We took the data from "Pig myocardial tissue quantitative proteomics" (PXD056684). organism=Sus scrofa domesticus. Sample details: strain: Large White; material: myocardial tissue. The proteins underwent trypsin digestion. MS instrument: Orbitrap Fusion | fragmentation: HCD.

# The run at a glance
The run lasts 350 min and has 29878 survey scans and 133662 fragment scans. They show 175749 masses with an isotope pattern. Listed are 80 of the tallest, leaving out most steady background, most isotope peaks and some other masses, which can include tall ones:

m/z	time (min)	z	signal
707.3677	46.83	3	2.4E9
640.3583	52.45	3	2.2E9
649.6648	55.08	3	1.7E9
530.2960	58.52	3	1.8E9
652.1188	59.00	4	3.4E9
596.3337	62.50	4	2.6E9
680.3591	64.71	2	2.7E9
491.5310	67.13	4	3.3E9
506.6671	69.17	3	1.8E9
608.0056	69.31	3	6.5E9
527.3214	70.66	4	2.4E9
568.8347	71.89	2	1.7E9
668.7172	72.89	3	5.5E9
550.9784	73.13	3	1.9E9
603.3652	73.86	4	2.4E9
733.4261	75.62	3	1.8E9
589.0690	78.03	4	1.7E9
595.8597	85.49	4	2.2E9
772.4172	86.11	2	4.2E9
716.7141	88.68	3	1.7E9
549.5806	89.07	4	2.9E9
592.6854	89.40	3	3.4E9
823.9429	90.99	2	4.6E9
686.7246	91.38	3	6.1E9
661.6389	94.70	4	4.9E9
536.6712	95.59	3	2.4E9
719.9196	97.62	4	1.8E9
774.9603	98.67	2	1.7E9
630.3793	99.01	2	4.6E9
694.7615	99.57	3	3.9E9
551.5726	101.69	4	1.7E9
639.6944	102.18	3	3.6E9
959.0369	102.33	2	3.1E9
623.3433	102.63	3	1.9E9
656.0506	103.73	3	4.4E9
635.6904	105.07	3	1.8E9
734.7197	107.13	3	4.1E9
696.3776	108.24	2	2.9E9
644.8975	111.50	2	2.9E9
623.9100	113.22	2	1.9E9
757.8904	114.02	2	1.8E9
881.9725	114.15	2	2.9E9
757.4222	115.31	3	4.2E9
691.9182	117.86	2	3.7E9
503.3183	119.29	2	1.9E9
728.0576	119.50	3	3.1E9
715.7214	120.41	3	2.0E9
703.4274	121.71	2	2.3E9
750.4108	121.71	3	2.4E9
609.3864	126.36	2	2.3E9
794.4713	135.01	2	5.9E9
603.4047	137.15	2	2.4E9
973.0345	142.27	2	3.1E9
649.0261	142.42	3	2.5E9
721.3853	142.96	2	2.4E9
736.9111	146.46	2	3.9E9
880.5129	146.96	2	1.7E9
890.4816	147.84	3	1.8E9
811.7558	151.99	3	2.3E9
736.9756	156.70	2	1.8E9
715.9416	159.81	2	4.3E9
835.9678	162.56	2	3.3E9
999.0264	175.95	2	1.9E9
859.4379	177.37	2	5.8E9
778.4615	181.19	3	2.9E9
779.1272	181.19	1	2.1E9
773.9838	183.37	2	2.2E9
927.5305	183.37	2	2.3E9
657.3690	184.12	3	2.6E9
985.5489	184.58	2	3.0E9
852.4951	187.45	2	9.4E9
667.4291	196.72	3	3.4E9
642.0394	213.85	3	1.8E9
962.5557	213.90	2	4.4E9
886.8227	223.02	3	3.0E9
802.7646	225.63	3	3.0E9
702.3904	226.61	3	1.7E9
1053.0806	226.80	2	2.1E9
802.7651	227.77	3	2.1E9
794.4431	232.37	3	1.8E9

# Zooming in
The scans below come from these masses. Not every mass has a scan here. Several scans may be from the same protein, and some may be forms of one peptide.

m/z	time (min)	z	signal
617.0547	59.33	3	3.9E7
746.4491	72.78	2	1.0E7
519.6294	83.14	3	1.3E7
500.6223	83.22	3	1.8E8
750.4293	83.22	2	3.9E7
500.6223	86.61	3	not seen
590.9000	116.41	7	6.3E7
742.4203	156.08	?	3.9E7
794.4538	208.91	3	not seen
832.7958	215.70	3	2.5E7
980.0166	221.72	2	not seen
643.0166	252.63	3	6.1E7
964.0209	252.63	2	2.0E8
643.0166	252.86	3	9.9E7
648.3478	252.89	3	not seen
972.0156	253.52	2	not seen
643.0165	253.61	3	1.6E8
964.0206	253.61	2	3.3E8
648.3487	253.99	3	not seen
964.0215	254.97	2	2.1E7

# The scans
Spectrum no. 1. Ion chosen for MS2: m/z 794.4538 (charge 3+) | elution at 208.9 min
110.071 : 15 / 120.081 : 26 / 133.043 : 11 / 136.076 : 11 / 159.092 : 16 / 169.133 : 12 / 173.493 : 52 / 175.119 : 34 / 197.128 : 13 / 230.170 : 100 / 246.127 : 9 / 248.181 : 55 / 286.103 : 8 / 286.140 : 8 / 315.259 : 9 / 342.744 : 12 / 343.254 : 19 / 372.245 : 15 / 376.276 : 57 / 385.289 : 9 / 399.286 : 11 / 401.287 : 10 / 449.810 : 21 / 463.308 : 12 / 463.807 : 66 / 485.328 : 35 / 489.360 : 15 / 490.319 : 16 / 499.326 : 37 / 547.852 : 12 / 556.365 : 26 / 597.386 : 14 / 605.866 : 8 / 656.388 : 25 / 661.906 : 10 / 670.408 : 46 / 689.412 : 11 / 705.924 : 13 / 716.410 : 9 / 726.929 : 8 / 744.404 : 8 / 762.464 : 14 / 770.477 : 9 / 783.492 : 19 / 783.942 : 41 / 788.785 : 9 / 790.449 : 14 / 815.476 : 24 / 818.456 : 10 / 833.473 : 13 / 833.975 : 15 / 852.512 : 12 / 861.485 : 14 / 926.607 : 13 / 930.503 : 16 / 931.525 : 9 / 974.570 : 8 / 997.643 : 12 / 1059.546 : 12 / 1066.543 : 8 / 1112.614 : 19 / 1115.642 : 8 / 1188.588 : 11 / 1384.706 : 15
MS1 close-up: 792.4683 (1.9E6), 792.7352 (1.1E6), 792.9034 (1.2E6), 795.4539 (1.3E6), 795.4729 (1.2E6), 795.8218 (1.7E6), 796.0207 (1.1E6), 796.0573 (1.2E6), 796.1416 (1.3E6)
Annotated peaks: y1 +R 175.119, y3 +IL 401.287, y5 +WE 716.410, y6 +V 815.476, y7 +D 930.503, y8 +E 1059.546, y9 +E 1188.588, y11 +PV 1384.706, b2^2+ +[+229.1629]-PK[+229.1629] 342.744, b3^2+ +L 399.286, b4 +E 926.607, b4^2+ 463.807, b5 +A 997.643, b5^2+ 499.326, b6^2+ +P 547.852, b7^2+ +V 597.386, b8^2+ +E 661.906, b10^2+ +ED 783.942, b11^2+ +V 833.473, b5-H2O^2+ 490.319, precursor-NH3^3+ 788.785, imm. W 159.092, whole tag 230.170, b11^2+ isotope 833.975
Potential peptides:
* [+229.1629]-PK[+229.1629]LEAPVEEDVWEILR, probability 99%
Protein: Myosin-binding protein C, cardiac-type (A0A8D0S2S8)

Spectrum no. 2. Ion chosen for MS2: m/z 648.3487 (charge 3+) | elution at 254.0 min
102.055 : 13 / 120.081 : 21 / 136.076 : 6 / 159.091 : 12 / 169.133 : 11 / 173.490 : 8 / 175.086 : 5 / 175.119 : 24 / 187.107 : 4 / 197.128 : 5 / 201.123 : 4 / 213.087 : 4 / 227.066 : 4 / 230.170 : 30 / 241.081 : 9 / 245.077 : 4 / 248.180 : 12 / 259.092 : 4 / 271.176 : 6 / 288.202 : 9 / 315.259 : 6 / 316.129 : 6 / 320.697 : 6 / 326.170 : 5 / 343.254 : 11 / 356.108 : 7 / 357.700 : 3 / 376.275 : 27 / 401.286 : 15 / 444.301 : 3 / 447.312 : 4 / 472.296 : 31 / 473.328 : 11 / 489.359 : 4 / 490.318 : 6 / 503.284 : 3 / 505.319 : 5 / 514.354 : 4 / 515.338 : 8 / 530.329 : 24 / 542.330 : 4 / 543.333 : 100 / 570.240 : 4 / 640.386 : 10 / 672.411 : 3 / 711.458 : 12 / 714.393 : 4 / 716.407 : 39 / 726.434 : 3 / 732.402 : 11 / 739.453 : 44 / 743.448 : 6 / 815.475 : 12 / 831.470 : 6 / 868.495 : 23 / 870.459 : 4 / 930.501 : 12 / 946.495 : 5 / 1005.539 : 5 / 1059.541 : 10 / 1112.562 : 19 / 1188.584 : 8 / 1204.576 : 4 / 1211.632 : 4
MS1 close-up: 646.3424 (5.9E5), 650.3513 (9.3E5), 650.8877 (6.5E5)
Annotated peaks: y1 +R 175.119, y2 +L 288.202, y3 +I 401.286, y4 +E 530.329, y5 +W[+15.9949] 732.402, y6 +V 831.470, y7 +D 946.495, y9 +EE 1204.576, b1 +[+229.1629]-L 343.254, b2 +E 472.296, b3 +A 543.333, b4 +P 640.386, b5 +V 739.453, b6 +E 868.495, b8 +ED 1112.562, b9 +V 1211.632, y2-NH3 271.176, y5-H2O 714.393, y5-H2O^2+ 357.700, a1 315.259, a2 444.301, a3 515.338, a5 711.458, int. PV-CO 169.133, int. PV 197.128, int. ED-H2O 227.066, int. EE-H2O 241.081, int. ED 245.077, int. EE 259.092, int. PVE 326.170, int. PVEED 570.240, imm. E 102.055, imm. W 159.091, whole tag 230.170
Potential peptides:
* [+229.1629]-LEAPVEEDVW[+15.9949]EILR, probability 90%
Protein: Myosin-binding protein C, cardiac-type (A0A8D0S2S8)

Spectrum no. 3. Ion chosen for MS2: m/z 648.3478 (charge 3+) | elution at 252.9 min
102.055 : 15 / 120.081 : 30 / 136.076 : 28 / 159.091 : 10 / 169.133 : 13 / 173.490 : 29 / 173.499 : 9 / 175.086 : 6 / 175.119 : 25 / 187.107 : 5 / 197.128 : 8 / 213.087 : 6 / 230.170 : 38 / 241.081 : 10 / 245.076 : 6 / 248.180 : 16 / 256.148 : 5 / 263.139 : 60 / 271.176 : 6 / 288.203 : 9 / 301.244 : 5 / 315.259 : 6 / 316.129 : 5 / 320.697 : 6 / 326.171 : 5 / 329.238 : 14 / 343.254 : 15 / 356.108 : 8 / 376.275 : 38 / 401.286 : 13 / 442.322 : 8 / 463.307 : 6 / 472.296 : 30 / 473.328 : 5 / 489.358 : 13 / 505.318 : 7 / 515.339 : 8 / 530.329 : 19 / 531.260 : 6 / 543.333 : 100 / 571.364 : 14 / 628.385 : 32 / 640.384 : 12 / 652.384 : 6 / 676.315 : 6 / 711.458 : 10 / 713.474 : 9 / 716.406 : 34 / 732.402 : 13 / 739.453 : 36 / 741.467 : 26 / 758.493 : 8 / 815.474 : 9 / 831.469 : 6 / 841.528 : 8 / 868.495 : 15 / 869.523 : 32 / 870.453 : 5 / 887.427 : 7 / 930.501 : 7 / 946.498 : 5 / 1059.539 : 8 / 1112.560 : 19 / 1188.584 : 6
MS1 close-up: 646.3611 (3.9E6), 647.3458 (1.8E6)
The same precursor as scan 2. Shared peaks include that scan's b8, y1, y2, y3, y4, y5, y6 and y7.
Annotated peaks: y1 +R 175.119, y2 +L 288.203, y3 +I 401.286, y4 +E 530.329, y5 +W[+15.9949] 732.402, y6 +V 831.469, y7 +D 946.498, b1 +[+229.1629]-L 343.254, b2 +E 472.296, b3 +A 543.333, b4 +P 640.384, b5 +V 739.453, b6 +E 868.495, b8 +ED 1112.560, y2-NH3 271.176, a1 315.259, a3 515.339, a5 711.458, int. PVE 326.171, imm. E 102.055, imm. W 159.091, whole tag 230.170
Potential peptides:
* [+229.1629]-LEAPVEEDVW[+15.9949]EILR, probability 75%
Protein: Myosin-binding protein C, cardiac-type (A0A8D0S2S8), if the peptide is right

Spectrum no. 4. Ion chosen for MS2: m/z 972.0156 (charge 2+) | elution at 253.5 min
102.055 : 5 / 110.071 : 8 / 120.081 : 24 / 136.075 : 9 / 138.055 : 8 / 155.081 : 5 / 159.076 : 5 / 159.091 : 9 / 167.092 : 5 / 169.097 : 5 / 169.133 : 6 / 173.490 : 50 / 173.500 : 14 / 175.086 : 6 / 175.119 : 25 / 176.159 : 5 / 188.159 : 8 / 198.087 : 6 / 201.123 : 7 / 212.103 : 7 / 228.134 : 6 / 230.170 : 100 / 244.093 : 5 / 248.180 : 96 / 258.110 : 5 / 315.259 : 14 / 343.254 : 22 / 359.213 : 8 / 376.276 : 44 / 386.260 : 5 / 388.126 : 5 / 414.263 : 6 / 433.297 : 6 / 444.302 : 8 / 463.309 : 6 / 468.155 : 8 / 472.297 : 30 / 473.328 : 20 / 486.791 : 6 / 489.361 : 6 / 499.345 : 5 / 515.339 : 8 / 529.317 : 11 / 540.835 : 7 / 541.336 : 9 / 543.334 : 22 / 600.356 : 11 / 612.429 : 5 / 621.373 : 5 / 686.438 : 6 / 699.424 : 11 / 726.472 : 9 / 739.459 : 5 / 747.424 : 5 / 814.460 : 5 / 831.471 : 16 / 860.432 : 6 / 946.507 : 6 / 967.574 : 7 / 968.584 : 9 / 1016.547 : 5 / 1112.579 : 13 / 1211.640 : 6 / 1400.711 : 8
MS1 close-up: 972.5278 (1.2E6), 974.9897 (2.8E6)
Same neutral mass as scan 2, at another charge and at about the same time. Shared peaks include that scan's b2, b3, b5, b8, b9, y1, y6 and y7.
Annotated peaks: y1 +R 175.119, y6 831.471, y7 +D 946.507, y11 1400.711, b1 +[+229.1629]-L 343.254, b2 +E 472.297, b3 +A 543.334, b5 +PV 739.459, b8 +EED 1112.579, b9 +V 1211.640, y6-NH3 814.460, a1 315.259, a2 444.302, a3 515.339, imm. E 102.055, imm. W 159.091, whole tag 230.170
Potential peptides:
* [+229.1629]-LEAPVEEDVW[+15.9949]EILR, probability 70%
Protein: Myosin-binding protein C, cardiac-type (A0A8D0S2S8), if the peptide is right

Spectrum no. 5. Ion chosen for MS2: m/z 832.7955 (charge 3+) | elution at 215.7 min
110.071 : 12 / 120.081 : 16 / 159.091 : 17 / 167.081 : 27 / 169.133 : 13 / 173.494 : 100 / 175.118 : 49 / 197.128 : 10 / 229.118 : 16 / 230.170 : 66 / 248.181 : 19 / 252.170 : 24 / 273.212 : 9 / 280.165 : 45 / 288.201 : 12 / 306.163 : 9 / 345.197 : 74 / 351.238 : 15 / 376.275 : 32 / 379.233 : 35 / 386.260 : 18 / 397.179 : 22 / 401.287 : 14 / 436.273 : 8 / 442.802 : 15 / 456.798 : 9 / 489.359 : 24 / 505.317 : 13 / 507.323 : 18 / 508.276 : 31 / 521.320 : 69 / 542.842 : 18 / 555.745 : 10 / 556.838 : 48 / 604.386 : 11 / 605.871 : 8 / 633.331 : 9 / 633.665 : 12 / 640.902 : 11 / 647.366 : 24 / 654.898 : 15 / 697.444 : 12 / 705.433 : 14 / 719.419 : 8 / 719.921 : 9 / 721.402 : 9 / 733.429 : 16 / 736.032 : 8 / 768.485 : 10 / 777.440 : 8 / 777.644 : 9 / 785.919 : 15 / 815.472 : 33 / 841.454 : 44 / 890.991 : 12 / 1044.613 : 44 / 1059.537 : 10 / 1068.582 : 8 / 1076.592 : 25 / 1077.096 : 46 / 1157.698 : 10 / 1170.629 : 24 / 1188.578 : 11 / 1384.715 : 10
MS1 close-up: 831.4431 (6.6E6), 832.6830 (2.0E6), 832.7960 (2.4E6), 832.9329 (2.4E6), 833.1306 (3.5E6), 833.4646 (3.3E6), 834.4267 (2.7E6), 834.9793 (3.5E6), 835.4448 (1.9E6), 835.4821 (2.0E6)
Compared with scan 1, the neutral mass is about 115.03 Da heavier. Shared peaks include scan 1's y1, y3, y6, y8, y9 and y11. Moved by the same mass, divided by the ion's charge: scan 1's b3^2+ to 456.798 (b4^2+ here), b4^2+ to 521.320 (b5^2+ here), b5^2+ to 556.838 (b6^2+ here), b7^2+ to 654.898 (b8^2+ here), b8^2+ to 719.419 (b9^2+ here).
Annotated peaks: y1 +R 175.118, y2 +L 288.201, y3 +I 401.287, y6 +VWE 815.472, y8 +ED 1059.537, y9 +E 1188.578, y11 +PV 1384.715, y16^2+ 1076.592, b1 +[+229.1629]-D 345.197, b4^2+ +PK[+229.1629]L 456.798, b5^2+ +E 521.320, b6^2+ +A 556.838, b8^2+ +PV 654.898, b9^2+ +E 719.419, b11^2+ +ED 841.454, b12^2+ +V 890.991, int. PK[+229.1629]LE 697.444, int. PK[+229.1629]LEA 768.485, imm. W 159.091, whole tag 230.170, b9^2+ isotope 719.921, y16^2+ isotope 1077.096
Potential peptides:
* [+229.1629]-DPK[+229.1629]LEAPVEEDVWEILR, probability 99%
Protein: Myosin-binding protein C, cardiac-type (A0A8D0S2S8)

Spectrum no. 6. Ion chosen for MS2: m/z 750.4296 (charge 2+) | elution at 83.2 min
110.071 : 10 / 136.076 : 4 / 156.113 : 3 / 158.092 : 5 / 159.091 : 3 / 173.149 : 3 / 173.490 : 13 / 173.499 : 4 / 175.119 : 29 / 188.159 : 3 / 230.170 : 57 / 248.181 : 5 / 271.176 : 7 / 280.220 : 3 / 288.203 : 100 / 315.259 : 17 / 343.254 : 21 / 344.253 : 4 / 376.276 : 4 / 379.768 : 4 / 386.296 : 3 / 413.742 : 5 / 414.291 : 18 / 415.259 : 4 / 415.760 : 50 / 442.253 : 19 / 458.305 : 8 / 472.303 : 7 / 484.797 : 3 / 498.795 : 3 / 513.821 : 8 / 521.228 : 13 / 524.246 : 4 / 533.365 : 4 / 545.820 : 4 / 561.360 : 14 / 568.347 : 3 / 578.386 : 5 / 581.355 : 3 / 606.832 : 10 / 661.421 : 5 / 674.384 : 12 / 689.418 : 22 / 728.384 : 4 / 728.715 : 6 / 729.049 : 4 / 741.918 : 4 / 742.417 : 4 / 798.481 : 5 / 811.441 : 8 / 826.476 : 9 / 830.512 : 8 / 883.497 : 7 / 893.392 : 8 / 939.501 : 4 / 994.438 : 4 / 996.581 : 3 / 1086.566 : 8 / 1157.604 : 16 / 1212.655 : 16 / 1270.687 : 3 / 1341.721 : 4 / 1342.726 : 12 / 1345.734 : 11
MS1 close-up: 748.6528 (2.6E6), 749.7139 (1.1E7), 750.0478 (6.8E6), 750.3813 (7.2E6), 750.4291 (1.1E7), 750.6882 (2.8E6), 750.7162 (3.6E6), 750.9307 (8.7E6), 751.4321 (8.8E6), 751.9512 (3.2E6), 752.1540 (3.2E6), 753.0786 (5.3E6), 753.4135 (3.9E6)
Annotated peaks: y1 +R 175.119, y2 +L 288.203, y6 674.384, y7 +H 811.441, y8 +Q 939.501, y9 +F 1086.566, y10 +A 1157.604, b1 +[+229.1629]-I 343.254, b2 +A 414.291, b3 +F 561.360, b4 +Q 689.418, b5 +H 826.476, b5^2+ 413.742, b6 +G 883.497, b6^2+ 442.253, b7 +I 996.581, b7^2+ 498.795, b9 +TD 1212.655, b9^2+ 606.832, y1-NH3 158.092, y2-NH3 271.176, a1 315.259, a2 386.296, a3 533.365, a4 661.421, a5 798.481, precursor-NH3^2+ 741.918, imm. H 110.071, whole tag 230.170, precursor-NH3^2+ isotope 742.417
Potential peptides:
* [+229.1629]-IAFQHGITDLR, probability 99%
Protein: Myosin-binding protein C, cardiac-type (A0A8D0S2S8)
Apparently also in the isolation window: [+229.1629]-K[+229.1629]GADIM[+15.9949]YTGTVDC[+57.0215]WR (3+, m/z 749.71): y3 521.228, b4 830.512, y7 893.392, y8 994.438

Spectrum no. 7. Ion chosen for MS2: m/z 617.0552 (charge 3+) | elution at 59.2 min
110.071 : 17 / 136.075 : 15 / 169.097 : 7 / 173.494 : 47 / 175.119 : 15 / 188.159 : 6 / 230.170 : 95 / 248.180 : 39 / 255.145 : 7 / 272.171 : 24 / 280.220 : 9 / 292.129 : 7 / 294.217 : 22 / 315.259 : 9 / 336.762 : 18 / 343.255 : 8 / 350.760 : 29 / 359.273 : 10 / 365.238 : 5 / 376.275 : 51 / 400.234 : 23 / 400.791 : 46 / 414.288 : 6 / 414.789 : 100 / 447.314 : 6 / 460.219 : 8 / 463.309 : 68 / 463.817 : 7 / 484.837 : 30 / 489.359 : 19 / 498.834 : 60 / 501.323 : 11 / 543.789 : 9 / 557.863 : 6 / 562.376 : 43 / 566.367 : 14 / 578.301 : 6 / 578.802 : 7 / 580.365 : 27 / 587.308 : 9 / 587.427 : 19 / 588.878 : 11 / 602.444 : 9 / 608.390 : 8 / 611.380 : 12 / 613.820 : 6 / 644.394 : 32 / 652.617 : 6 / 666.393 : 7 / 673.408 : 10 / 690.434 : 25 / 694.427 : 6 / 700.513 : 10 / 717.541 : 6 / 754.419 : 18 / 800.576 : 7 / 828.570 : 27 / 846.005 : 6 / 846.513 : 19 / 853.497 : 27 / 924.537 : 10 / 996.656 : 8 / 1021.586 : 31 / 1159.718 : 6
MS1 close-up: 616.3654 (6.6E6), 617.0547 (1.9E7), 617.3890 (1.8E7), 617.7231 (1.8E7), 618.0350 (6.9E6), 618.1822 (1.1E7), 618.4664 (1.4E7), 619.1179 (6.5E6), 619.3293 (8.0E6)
Annotated peaks: y1 +K[+229.1629] 376.275, y2 +S 463.309, y3 +V 562.376, y4 +Q 690.434, y5 +Y 853.497, y6 +A 924.537, y7 +P 1021.586, b1 +[+229.1629]-K[+229.1629] 587.427, b1^2+ 294.217, b2 +L 700.513, b2^2+ 350.760, b3 +Q 828.570, b3^2+ 414.789, b5 +PA 996.656, b5^2+ 498.834, b6 +Y 1159.718, b6^2+ 580.365, b7^2+ +Q 644.394, y4-NH3 673.408, a3 800.576, precursor-NH3^3+ 611.380, int. PA 169.097, int. YQ 292.129, int. QPAY 460.219, imm. Y 136.075, whole tag 230.170
Potential peptides:
* [+229.1629]-K[+229.1629]LQPAYQVSK[+229.1629], probability 99%
Protein: Myosin-binding protein C, cardiac-type (A0A8D0S2S8)

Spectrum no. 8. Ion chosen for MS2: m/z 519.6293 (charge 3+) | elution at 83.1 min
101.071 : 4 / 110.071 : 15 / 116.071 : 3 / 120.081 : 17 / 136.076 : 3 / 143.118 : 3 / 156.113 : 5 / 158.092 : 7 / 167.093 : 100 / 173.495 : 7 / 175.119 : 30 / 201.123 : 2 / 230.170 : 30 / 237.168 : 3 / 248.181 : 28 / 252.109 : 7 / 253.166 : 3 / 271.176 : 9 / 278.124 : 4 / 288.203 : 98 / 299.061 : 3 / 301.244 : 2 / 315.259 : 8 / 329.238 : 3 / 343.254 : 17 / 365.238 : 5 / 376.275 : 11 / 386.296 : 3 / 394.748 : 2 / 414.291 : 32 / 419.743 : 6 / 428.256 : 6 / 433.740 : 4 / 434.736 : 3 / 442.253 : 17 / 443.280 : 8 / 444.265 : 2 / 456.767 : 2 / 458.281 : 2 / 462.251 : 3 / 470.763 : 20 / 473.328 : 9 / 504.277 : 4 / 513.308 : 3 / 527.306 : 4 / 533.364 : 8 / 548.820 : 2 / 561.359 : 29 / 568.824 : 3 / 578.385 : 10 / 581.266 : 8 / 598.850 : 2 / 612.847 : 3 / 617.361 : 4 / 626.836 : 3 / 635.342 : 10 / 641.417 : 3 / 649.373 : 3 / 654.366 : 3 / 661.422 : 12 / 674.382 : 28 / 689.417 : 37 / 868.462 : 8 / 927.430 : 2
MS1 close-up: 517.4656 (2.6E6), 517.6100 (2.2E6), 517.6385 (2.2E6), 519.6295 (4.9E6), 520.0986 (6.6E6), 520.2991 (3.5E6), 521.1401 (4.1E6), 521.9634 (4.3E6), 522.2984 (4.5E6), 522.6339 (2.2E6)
Compared with scan 6, this peptide measures about 57.02 Da heavier. Shared peaks include scan 6's b1, b2, b3, b4, y1, y2 and y6. Shifted by that mass, divided by the ion's charge: scan 6's b5^2+ to 442.253, b6^2+ to 470.763, b7^2+ to 527.306, b9^2+ to 635.342, y7 to 868.462.
Annotated peaks: y1 +R 175.119, y2 +L 288.203, y4 +TD 504.277, y5 +I 617.361, y6 +G 674.382, y7 +H[+57.0215] 868.462, y7^2+ 434.736, b1 +[+229.1629]-I 343.254, b2 +A 414.291, b3 +F 561.359, b4 +Q 689.417, b5^2+ +H[+57.0215] 442.253, b6^2+ +G 470.763, b7^2+ +I 527.306, b9^2+ +TD 635.342, y1-NH3 158.092, y2-NH3 271.176, b5-NH3^2+ 433.740, b6-NH3^2+ 462.251, b8-H2O^2+ 568.824, a1 315.259, a2 386.296, a3 533.364, a4 661.422, int. H[+57.0215]G 252.109, imm. Q 101.071, imm. H 110.071, imm. F 120.081, whole tag 230.170
Potential peptides:
* [+229.1629]-IAFQH[+57.0215]GITDLR, probability 90%
Protein: Myosin-binding protein C, cardiac-type (A0A8D0S2S8)

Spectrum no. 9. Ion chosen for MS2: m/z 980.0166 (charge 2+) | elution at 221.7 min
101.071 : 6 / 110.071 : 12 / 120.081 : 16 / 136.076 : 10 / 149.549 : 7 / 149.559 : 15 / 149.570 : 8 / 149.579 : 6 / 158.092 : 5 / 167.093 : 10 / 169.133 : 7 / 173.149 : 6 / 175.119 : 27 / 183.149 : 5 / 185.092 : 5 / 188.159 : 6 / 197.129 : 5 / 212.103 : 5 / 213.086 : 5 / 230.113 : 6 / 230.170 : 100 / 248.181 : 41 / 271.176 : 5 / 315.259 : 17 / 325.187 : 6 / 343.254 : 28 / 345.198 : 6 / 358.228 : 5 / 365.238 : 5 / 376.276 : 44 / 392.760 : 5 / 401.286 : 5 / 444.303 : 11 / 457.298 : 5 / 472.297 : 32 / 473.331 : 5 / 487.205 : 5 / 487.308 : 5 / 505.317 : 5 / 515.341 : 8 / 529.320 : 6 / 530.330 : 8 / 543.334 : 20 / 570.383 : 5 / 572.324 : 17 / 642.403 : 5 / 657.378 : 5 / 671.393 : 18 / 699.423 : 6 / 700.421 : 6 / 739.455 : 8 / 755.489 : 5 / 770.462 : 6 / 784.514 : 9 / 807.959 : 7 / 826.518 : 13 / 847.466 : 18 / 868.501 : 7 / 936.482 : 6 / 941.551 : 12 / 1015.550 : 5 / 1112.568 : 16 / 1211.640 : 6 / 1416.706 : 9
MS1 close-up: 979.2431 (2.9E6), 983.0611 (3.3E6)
Against scan 2, the neutral mass is about 15.99 Da heavier. Recurring here: that scan's b3, b5, b6, b8, b9, y1, y3 and y4. Moved by the same mass: scan 2's y6 to 847.466.
Annotated peaks: y1 +R 175.119, y3 +IL 401.286, y4 +E 530.330, y6 +VW[+31.9898] 847.466, y11 1416.706, b1 +[+229.1629]-L 343.254, b2 +E 472.297, b3 +A 543.334, b5 +PV 739.455, b6 +E 868.501, b8 +ED 1112.568, b9 +V 1211.640, y1-NH3 158.092, y2-NH3 271.176, a1 315.259, a2 444.303, a3 515.341, whole tag 230.170
Potential peptides:
* [+229.1629]-LEAPVEEDVW[+31.9898]EILR, probability 90%
Protein: Myosin-binding protein C, cardiac-type (A0A8D0S2S8)

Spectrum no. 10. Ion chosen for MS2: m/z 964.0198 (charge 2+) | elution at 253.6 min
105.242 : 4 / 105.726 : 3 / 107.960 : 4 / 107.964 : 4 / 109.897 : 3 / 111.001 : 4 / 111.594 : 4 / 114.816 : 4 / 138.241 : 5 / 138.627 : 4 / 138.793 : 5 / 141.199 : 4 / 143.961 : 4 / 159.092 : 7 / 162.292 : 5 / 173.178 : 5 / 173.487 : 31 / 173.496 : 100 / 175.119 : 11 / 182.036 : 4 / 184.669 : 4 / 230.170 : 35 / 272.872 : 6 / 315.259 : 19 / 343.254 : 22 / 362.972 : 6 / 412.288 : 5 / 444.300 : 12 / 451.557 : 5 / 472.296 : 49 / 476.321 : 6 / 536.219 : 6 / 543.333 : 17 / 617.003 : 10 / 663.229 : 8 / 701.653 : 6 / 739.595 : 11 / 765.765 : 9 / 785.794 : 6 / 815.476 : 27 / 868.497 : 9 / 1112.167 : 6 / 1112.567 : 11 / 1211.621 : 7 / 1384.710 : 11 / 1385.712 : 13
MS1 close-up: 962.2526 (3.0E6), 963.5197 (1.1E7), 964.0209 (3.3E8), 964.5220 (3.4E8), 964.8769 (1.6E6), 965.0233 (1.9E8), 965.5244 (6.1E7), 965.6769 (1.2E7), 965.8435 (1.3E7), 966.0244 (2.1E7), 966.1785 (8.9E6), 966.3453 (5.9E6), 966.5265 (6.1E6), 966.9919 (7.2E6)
Compared with scan 2, the neutral mass is about 16.00 Da lighter. Shared peaks include that scan's b1, b2, b3, b6, b8 and y1. Moved by the same mass: scan 2's y6 to 815.476.
Annotated peaks: y1 +R 175.119, y6 815.476, y11 1384.710, b1 +[+229.1629]-L 343.254, b2 +E 472.296, b3 +A 543.333, b6 +PVE 868.497, b8 +ED 1112.567, a1 315.259, a2 444.300, imm. W 159.092, whole tag 230.170, y11 isotope 1385.712
Potential peptides:
* [+229.1629]-LEAPVEEDVWEILR, probability 99%
Protein: Myosin-binding protein C, cardiac-type (A0A8D0S2S8)

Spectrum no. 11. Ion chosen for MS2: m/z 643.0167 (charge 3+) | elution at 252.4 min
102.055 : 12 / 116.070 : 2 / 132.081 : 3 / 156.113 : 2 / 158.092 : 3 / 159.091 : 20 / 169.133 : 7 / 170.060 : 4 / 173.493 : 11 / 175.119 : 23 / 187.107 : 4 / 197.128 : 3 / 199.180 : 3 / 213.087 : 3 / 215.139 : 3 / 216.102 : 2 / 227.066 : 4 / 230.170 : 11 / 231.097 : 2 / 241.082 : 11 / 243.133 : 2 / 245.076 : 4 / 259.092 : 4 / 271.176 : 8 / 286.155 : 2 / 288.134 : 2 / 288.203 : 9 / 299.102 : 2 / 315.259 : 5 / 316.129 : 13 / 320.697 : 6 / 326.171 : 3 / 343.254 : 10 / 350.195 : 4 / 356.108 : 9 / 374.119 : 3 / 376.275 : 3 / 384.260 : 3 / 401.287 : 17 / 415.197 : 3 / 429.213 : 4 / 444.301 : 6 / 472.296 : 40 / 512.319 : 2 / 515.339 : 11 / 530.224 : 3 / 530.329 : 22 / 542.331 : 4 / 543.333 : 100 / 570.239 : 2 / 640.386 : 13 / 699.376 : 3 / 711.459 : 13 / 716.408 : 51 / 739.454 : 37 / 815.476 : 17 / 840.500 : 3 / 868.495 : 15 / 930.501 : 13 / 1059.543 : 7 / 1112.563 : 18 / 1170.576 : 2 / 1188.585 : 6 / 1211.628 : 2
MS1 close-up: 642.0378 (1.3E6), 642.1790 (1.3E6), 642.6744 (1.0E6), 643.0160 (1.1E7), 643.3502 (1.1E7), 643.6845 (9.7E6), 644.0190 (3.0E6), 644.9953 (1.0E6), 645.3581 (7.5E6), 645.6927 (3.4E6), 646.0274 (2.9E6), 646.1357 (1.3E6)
Same neutral mass as scan 10, in a different charge state. Shared peaks include scan 10's b1, b2, b3, b6, b8, y1 and y6.
Annotated peaks: y1 +R 175.119, y2 +L 288.203, y3 +I 401.287, y4 +E 530.329, y5 +W 716.408, y6 +V 815.476, y7 +D 930.501, y8 +E 1059.543, y9 +E 1188.585, b1 +[+229.1629]-L 343.254, b2 +E 472.296, b3 +A 543.333, b4 +P 640.386, b5 +V 739.454, b6 +E 868.495, b8 +ED 1112.563, b9 +V 1211.628, y1-NH3 158.092, y2-NH3 271.176, y3-NH3 384.260, y4-H2O 512.319, y5-NH3 699.376, y5-NH3^2+ 350.195, y9-H2O 1170.576, a1 315.259, a2 444.301, a3 515.339, a5 711.459, a6 840.500, int. PV-CO 169.133, int. PV 197.128, int. EI-CO 215.139, int. ED-H2O 227.066, int. EE-CO 231.097, int. EE-H2O 241.082, int. EI 243.133, int. ED 245.076, int. EE 259.092, int. VW 286.155, int. WE-CO 288.134, int. WE 316.129, int. PVE 326.171, int. EED-H2O 356.108, int. EED 374.119, int. VWE 415.197, int. WEI 429.213, int. EDVW 530.224, int. PVEED 570.239, imm. E 102.055, imm. W 159.091, whole tag 230.170
Potential peptides:
* [+229.1629]-LEAPVEEDVWEILR, probability 99%
Protein: Myosin-binding protein C, cardiac-type (A0A8D0S2S8)

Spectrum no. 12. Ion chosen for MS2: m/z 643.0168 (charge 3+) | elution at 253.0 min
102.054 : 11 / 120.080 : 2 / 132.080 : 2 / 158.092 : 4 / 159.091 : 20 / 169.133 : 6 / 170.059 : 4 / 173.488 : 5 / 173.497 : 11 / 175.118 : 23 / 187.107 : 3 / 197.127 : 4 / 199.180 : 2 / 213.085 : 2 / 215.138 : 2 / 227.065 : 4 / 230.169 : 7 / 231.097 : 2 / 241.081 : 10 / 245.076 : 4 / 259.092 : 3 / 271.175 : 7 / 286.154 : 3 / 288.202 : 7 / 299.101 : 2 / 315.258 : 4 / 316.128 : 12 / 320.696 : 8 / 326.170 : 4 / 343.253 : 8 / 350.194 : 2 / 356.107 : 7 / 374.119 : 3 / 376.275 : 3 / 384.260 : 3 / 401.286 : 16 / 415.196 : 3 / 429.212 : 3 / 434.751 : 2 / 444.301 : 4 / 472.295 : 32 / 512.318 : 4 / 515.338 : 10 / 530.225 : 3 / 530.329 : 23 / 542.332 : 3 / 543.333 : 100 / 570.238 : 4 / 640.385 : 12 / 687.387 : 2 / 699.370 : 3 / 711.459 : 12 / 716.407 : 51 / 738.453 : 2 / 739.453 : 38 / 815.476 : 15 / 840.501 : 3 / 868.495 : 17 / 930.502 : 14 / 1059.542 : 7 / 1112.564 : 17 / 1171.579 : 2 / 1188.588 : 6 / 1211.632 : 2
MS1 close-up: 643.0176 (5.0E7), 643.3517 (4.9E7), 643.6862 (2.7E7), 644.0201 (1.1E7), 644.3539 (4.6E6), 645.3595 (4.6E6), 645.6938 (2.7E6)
The same precursor as scan 11. Shared peaks include that scan's y2, y3, y4, y5, y6, y7, y8 and y9.
Annotated peaks: y1 +R 175.118, y2 +L 288.202, y3 +I 401.286, y4 +E 530.329, y5 +W 716.407, y6 +V 815.476, y7 +D 930.502, y8 +E 1059.542, y9 +E 1188.588, b1 +[+229.1629]-L 343.253, b2 +E 472.295, b3 +A 543.333, b4 +P 640.385, b5 +V 739.453, b6 +E 868.495, b8 +ED 1112.564, b9 +V 1211.632, y1-NH3 158.092, y2-NH3 271.175, y3-NH3 384.260, y4-H2O 512.318, y5-NH3^2+ 350.194, a1 315.258, a2 444.301, a3 515.338, a5 711.459, a6 840.501, int. PV-CO 169.133, int. PV 197.127, int. ED-H2O 227.065, int. EE-CO 231.097, int. EE-H2O 241.081, int. ED 245.076, int. EE 259.092, int. VW 286.154, int. WE 316.128, int. PVE 326.170, int. EED-H2O 356.107, int. EED 374.119, int. VWE 415.196, int. WEI 429.212, int. EDVW 530.225, int. PVEED 570.238, imm. E 102.054, imm. W 159.091, whole tag 230.169
Potential peptides:
* [+229.1629]-LEAPVEEDVWEILR, probability 99%
Protein: Myosin-binding protein C, cardiac-type (A0A8D0S2S8)

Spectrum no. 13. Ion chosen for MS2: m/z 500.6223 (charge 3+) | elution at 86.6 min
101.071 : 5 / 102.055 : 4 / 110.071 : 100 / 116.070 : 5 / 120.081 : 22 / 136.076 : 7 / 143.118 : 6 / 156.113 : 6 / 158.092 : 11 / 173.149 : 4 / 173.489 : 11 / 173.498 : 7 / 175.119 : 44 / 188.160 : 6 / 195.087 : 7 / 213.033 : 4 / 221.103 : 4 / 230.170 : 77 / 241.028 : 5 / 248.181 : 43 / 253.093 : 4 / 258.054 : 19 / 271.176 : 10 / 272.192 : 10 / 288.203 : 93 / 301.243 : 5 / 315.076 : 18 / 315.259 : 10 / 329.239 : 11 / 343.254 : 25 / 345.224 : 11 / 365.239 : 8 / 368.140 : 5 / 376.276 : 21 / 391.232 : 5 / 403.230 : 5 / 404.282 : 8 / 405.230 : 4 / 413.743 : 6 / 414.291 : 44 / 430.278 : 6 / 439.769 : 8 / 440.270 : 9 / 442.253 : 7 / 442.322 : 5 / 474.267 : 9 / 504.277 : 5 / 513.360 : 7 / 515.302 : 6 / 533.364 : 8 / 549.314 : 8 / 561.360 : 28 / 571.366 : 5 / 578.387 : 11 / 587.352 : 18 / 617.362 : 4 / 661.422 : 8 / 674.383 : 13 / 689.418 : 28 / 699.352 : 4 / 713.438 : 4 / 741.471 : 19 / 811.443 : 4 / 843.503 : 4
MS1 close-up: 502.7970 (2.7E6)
The same neutral mass as scan 6, at another charge, but 3 min later. Recurring here: scan 6's b3, b4, b5^2+, b6^2+, y1, y2, y6 and y7.
Annotated peaks: y1 +R 175.119, y2 +L 288.203, y3 +D 403.230, y4 +T 504.277, y5 +I 617.362, y6 +G 674.383, y7 +H 811.443, b1 +[+229.1629]-I 343.254, b2 +A 414.291, b3 +F 561.360, b4 +Q 689.418, b5^2+ +H 413.743, b6^2+ +G 442.253, b8^2+ +IT 549.314, y1-NH3 158.092, y2-NH3 271.176, b5-NH3^2+ 405.230, a1 315.259, a3 533.364, a4 661.422, int. HG 195.087, imm. Q 101.071, imm. H 110.071, imm. F 120.081, whole tag 230.170
Potential peptides:
* [+229.1629]-IAFQHGITDLR, probability 99%
Protein: Myosin-binding protein C, cardiac-type (A0A8D0S2S8)

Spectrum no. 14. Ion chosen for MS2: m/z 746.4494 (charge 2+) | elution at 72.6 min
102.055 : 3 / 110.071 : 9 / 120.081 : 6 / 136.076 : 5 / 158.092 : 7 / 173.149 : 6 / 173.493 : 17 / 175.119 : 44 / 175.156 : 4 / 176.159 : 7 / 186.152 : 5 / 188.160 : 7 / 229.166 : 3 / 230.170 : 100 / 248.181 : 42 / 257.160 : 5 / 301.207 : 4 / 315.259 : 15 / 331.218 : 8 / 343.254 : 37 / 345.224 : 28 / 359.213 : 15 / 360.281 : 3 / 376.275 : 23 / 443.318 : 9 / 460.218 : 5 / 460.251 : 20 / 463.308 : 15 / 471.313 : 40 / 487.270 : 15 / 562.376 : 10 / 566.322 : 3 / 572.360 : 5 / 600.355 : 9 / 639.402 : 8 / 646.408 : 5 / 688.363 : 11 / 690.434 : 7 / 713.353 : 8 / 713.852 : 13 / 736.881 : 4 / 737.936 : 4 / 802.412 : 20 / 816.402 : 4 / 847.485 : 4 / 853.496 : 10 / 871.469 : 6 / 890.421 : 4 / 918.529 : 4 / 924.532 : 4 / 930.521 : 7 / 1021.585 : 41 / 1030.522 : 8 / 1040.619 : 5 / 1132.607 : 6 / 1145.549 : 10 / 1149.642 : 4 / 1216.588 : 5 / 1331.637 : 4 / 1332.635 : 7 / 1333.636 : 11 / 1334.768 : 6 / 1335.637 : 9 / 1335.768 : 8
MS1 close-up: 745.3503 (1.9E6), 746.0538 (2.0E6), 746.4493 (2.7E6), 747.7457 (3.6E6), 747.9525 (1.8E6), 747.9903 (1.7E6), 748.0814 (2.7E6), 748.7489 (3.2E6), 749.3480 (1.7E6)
Against scan 7, the neutral mass is about 357.26 Da lighter. Shared peaks include that scan's y1, y2, y3, y4, y5, y6 and y7. Shifted by that mass: that scan's b2 to 343.254 (b1 here), b3 to 471.313 (b2 here), b5 to 639.402 (b4 here).
Annotated peaks: y1 +K[+229.1629] 376.275, y2 +S 463.308, y3 +V 562.376, y4 +Q 690.434, y5 +Y 853.496, y6 +A 924.532, y7 +P 1021.585, y8 +Q 1149.642, b1 +[+229.1629]-L 343.254, b2 +Q 471.313, b4 +PA 639.402, b6 +YQ 930.521, y8-H2O^2+ 566.322, a1 315.259, a2 443.318, precursor-NH3^2+ 737.936, int. QPAY 460.218, imm. Y 136.076, whole tag 230.170
Potential peptides:
* [+229.1629]-LQPAYQVSK[+229.1629], probability 99%
Protein: Myosin-binding protein C, cardiac-type (A0A8D0S2S8)
Apparently also in the isolation window: [+229.1629]-EQISDIDDAVR (2+, m/z 745.39): y1 175.119, y3 345.224, y4 460.251, b2 487.270, b3 600.355, y6 688.363, b5 802.412, y8 890.421, b7 1030.522, b8 1145.549, b9 1216.588

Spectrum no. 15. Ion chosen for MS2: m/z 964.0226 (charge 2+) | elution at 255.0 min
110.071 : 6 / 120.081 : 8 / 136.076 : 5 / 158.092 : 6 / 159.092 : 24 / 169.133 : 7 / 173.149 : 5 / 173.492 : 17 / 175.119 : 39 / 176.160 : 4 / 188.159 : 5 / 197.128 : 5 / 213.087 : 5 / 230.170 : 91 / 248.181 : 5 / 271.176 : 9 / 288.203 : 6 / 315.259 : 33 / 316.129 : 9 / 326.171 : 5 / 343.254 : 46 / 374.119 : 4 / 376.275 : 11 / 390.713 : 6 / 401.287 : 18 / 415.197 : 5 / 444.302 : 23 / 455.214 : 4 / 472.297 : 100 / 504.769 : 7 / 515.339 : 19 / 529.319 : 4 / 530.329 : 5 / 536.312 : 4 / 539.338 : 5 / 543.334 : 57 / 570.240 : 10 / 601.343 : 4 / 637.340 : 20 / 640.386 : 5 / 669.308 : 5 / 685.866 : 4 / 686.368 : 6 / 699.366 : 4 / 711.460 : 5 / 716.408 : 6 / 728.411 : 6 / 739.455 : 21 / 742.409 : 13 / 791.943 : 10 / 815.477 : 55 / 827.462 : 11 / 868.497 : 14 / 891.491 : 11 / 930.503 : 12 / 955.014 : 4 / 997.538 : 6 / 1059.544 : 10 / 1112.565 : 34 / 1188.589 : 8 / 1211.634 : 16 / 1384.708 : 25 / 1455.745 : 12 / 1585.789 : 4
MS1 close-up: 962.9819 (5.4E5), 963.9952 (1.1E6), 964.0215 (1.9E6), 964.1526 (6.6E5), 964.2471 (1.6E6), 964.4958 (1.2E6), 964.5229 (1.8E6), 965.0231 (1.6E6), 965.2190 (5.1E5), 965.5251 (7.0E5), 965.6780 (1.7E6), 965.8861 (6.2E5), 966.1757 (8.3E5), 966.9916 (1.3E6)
Same neutral mass as scan 12, in a different charge state, but 2 min later. Shared peaks include scan 12's y2, y3, y4, y5, y6, y7, y8 and y9.
Annotated peaks: y1 +R 175.119, y2 +L 288.203, y3 +I 401.287, y4 +E 530.329, y5 +W 716.408, y6 +V 815.477, y7 +D 930.503, y8 +E 1059.544, y9 +E 1188.589, y11 +PV 1384.708, y12 +A 1455.745, b1 +[+229.1629]-L 343.254, b2 +E 472.297, b3 +A 543.334, b4 +P 640.386, b5 +V 739.455, b6 +E 868.497, b7 +E 997.538, b8 +D 1112.565, b9 +V 1211.634, y1-NH3 158.092, y2-NH3 271.176, a1 315.259, a2 444.302, a3 515.339, a5 711.460, precursor-H2O^2+ 955.014, int. PV-CO 169.133, int. PV 197.128, int. WE 316.129, int. PVE 326.171, int. EED 374.119, int. VWE 415.197, int. PVEE 455.214, int. PVEED 570.240, int. PVEEDV 669.308, imm. W 159.092, whole tag 230.170
Potential peptides:
* [+229.1629]-LEAPVEEDVWEILR, probability 99%
Protein: Myosin-binding protein C, cardiac-type (A0A8D0S2S8)

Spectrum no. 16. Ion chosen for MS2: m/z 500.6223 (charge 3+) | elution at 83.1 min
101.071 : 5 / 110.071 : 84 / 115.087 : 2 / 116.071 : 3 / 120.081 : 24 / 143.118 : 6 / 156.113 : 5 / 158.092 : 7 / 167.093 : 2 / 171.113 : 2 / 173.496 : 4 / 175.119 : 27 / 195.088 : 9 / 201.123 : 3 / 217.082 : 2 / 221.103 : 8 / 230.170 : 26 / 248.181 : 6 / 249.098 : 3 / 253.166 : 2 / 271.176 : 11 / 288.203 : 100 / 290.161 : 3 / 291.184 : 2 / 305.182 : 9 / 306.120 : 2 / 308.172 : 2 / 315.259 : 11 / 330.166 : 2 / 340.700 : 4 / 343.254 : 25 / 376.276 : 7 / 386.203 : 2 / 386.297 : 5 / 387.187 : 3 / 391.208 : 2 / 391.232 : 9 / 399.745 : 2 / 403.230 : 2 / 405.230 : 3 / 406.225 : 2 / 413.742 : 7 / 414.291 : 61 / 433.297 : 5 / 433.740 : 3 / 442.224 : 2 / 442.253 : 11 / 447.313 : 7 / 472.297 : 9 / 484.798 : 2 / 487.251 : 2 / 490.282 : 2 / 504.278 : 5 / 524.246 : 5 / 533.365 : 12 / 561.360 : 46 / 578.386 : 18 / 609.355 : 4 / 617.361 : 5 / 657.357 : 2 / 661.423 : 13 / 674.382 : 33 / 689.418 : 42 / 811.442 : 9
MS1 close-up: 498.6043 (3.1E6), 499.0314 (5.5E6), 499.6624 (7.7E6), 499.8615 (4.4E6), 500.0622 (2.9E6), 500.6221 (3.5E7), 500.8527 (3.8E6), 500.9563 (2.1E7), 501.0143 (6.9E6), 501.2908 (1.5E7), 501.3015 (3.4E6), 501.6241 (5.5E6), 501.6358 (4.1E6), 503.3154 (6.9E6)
Same precursor as scan 13, but 4 min earlier. The peaks in common include that scan's b6^2+, y1, y2, y3, y4, y5, y6 and y7.
Annotated peaks: y1 +R 175.119, y2 +L 288.203, y3 +D 403.230, y4 +T 504.278, y5 +I 617.361, y6 +G 674.382, y7 +H 811.442, y7^2+ 406.225, b1 +[+229.1629]-I 343.254, b2 +A 414.291, b3 +F 561.360, b4 +Q 689.418, b5^2+ +H 413.742, b6^2+ +G 442.253, y1-NH3 158.092, y2-NH3 271.176, y3-NH3 386.203, y4-NH3 487.251, y6-NH3 657.357, b5-NH3^2+ 405.230, b6-NH3^2+ 433.740, b7-NH3^2+ 490.282, a1 315.259, a2 386.297, a3 533.365, a4 661.423, int. GI-CO 143.118, int. HG-CO 167.093, int. GI 171.113, int. HG 195.088, int. TD 217.082, int. HGI 308.172, int. ITD 330.166, int. GITD 387.187, imm. Q 101.071, imm. H 110.071, imm. F 120.081, whole tag 230.170
Potential peptides:
* [+229.1629]-IAFQHGITDLR, probability 99%
Protein: Myosin-binding protein C, cardiac-type (A0A8D0S2S8)

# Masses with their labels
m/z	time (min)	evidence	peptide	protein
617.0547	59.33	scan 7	[+229.1629]-K[+229.1629]LQPAYQVSK[+229.1629]	Myosin-binding protein C, cardiac-type (A0A8D0S2S8)
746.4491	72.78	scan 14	[+229.1629]-LQPAYQVSK[+229.1629]	Myosin-binding protein C, cardiac-type (A0A8D0S2S8)
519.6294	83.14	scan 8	[+229.1629]-IAFQH[+57.0215]GITDLR	Myosin-binding protein C, cardiac-type (A0A8D0S2S8)
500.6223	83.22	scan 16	[+229.1629]-IAFQHGITDLR	Myosin-binding protein C, cardiac-type (A0A8D0S2S8)
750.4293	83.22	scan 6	[+229.1629]-IAFQHGITDLR	Myosin-binding protein C, cardiac-type (A0A8D0S2S8)
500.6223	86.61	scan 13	[+229.1629]-IAFQHGITDLR	Myosin-binding protein C, cardiac-type (A0A8D0S2S8)
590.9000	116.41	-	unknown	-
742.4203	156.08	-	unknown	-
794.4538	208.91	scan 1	[+229.1629]-PK[+229.1629]LEAPVEEDVWEILR	Myosin-binding protein C, cardiac-type (A0A8D0S2S8)
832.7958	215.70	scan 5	[+229.1629]-DPK[+229.1629]LEAPVEEDVWEILR	Myosin-binding protein C, cardiac-type (A0A8D0S2S8)
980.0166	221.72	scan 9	[+229.1629]-LEAPVEEDVW[+31.9898]EILR	Myosin-binding protein C, cardiac-type (A0A8D0S2S8)
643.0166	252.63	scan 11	[+229.1629]-LEAPVEEDVWEILR	Myosin-binding protein C, cardiac-type (A0A8D0S2S8)
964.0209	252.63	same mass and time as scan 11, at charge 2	[+229.1629]-LEAPVEEDVWEILR	Myosin-binding protein C, cardiac-type (A0A8D0S2S8)
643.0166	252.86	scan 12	[+229.1629]-LEAPVEEDVWEILR	Myosin-binding protein C, cardiac-type (A0A8D0S2S8)
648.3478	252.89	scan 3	[+229.1629]-LEAPVEEDVW[+15.9949]EILR (uncertain)	Myosin-binding protein C, cardiac-type (A0A8D0S2S8), if the peptide is right
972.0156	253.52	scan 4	[+229.1629]-LEAPVEEDVW[+15.9949]EILR (uncertain)	Myosin-binding protein C, cardiac-type (A0A8D0S2S8), if the peptide is right
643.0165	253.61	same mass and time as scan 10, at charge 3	[+229.1629]-LEAPVEEDVWEILR	Myosin-binding protein C, cardiac-type (A0A8D0S2S8)
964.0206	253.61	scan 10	[+229.1629]-LEAPVEEDVWEILR	Myosin-binding protein C, cardiac-type (A0A8D0S2S8)
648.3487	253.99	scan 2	[+229.1629]-LEAPVEEDVW[+15.9949]EILR	Myosin-binding protein C, cardiac-type (A0A8D0S2S8)
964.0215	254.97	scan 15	[+229.1629]-LEAPVEEDVWEILR	Myosin-binding protein C, cardiac-type (A0A8D0S2S8)

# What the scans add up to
- Scans 1, 2, 5, 6, 7, 8, 9, 10, 11, 12, 13, 14, 15 and 16: 6 peptides of Myosin-binding protein C, cardiac-type (A0A8D0S2S8). These scans cover residues 308-324, 334-344 and 366-375 of its 1274 residues. Scans 3 and 4 may belong here too.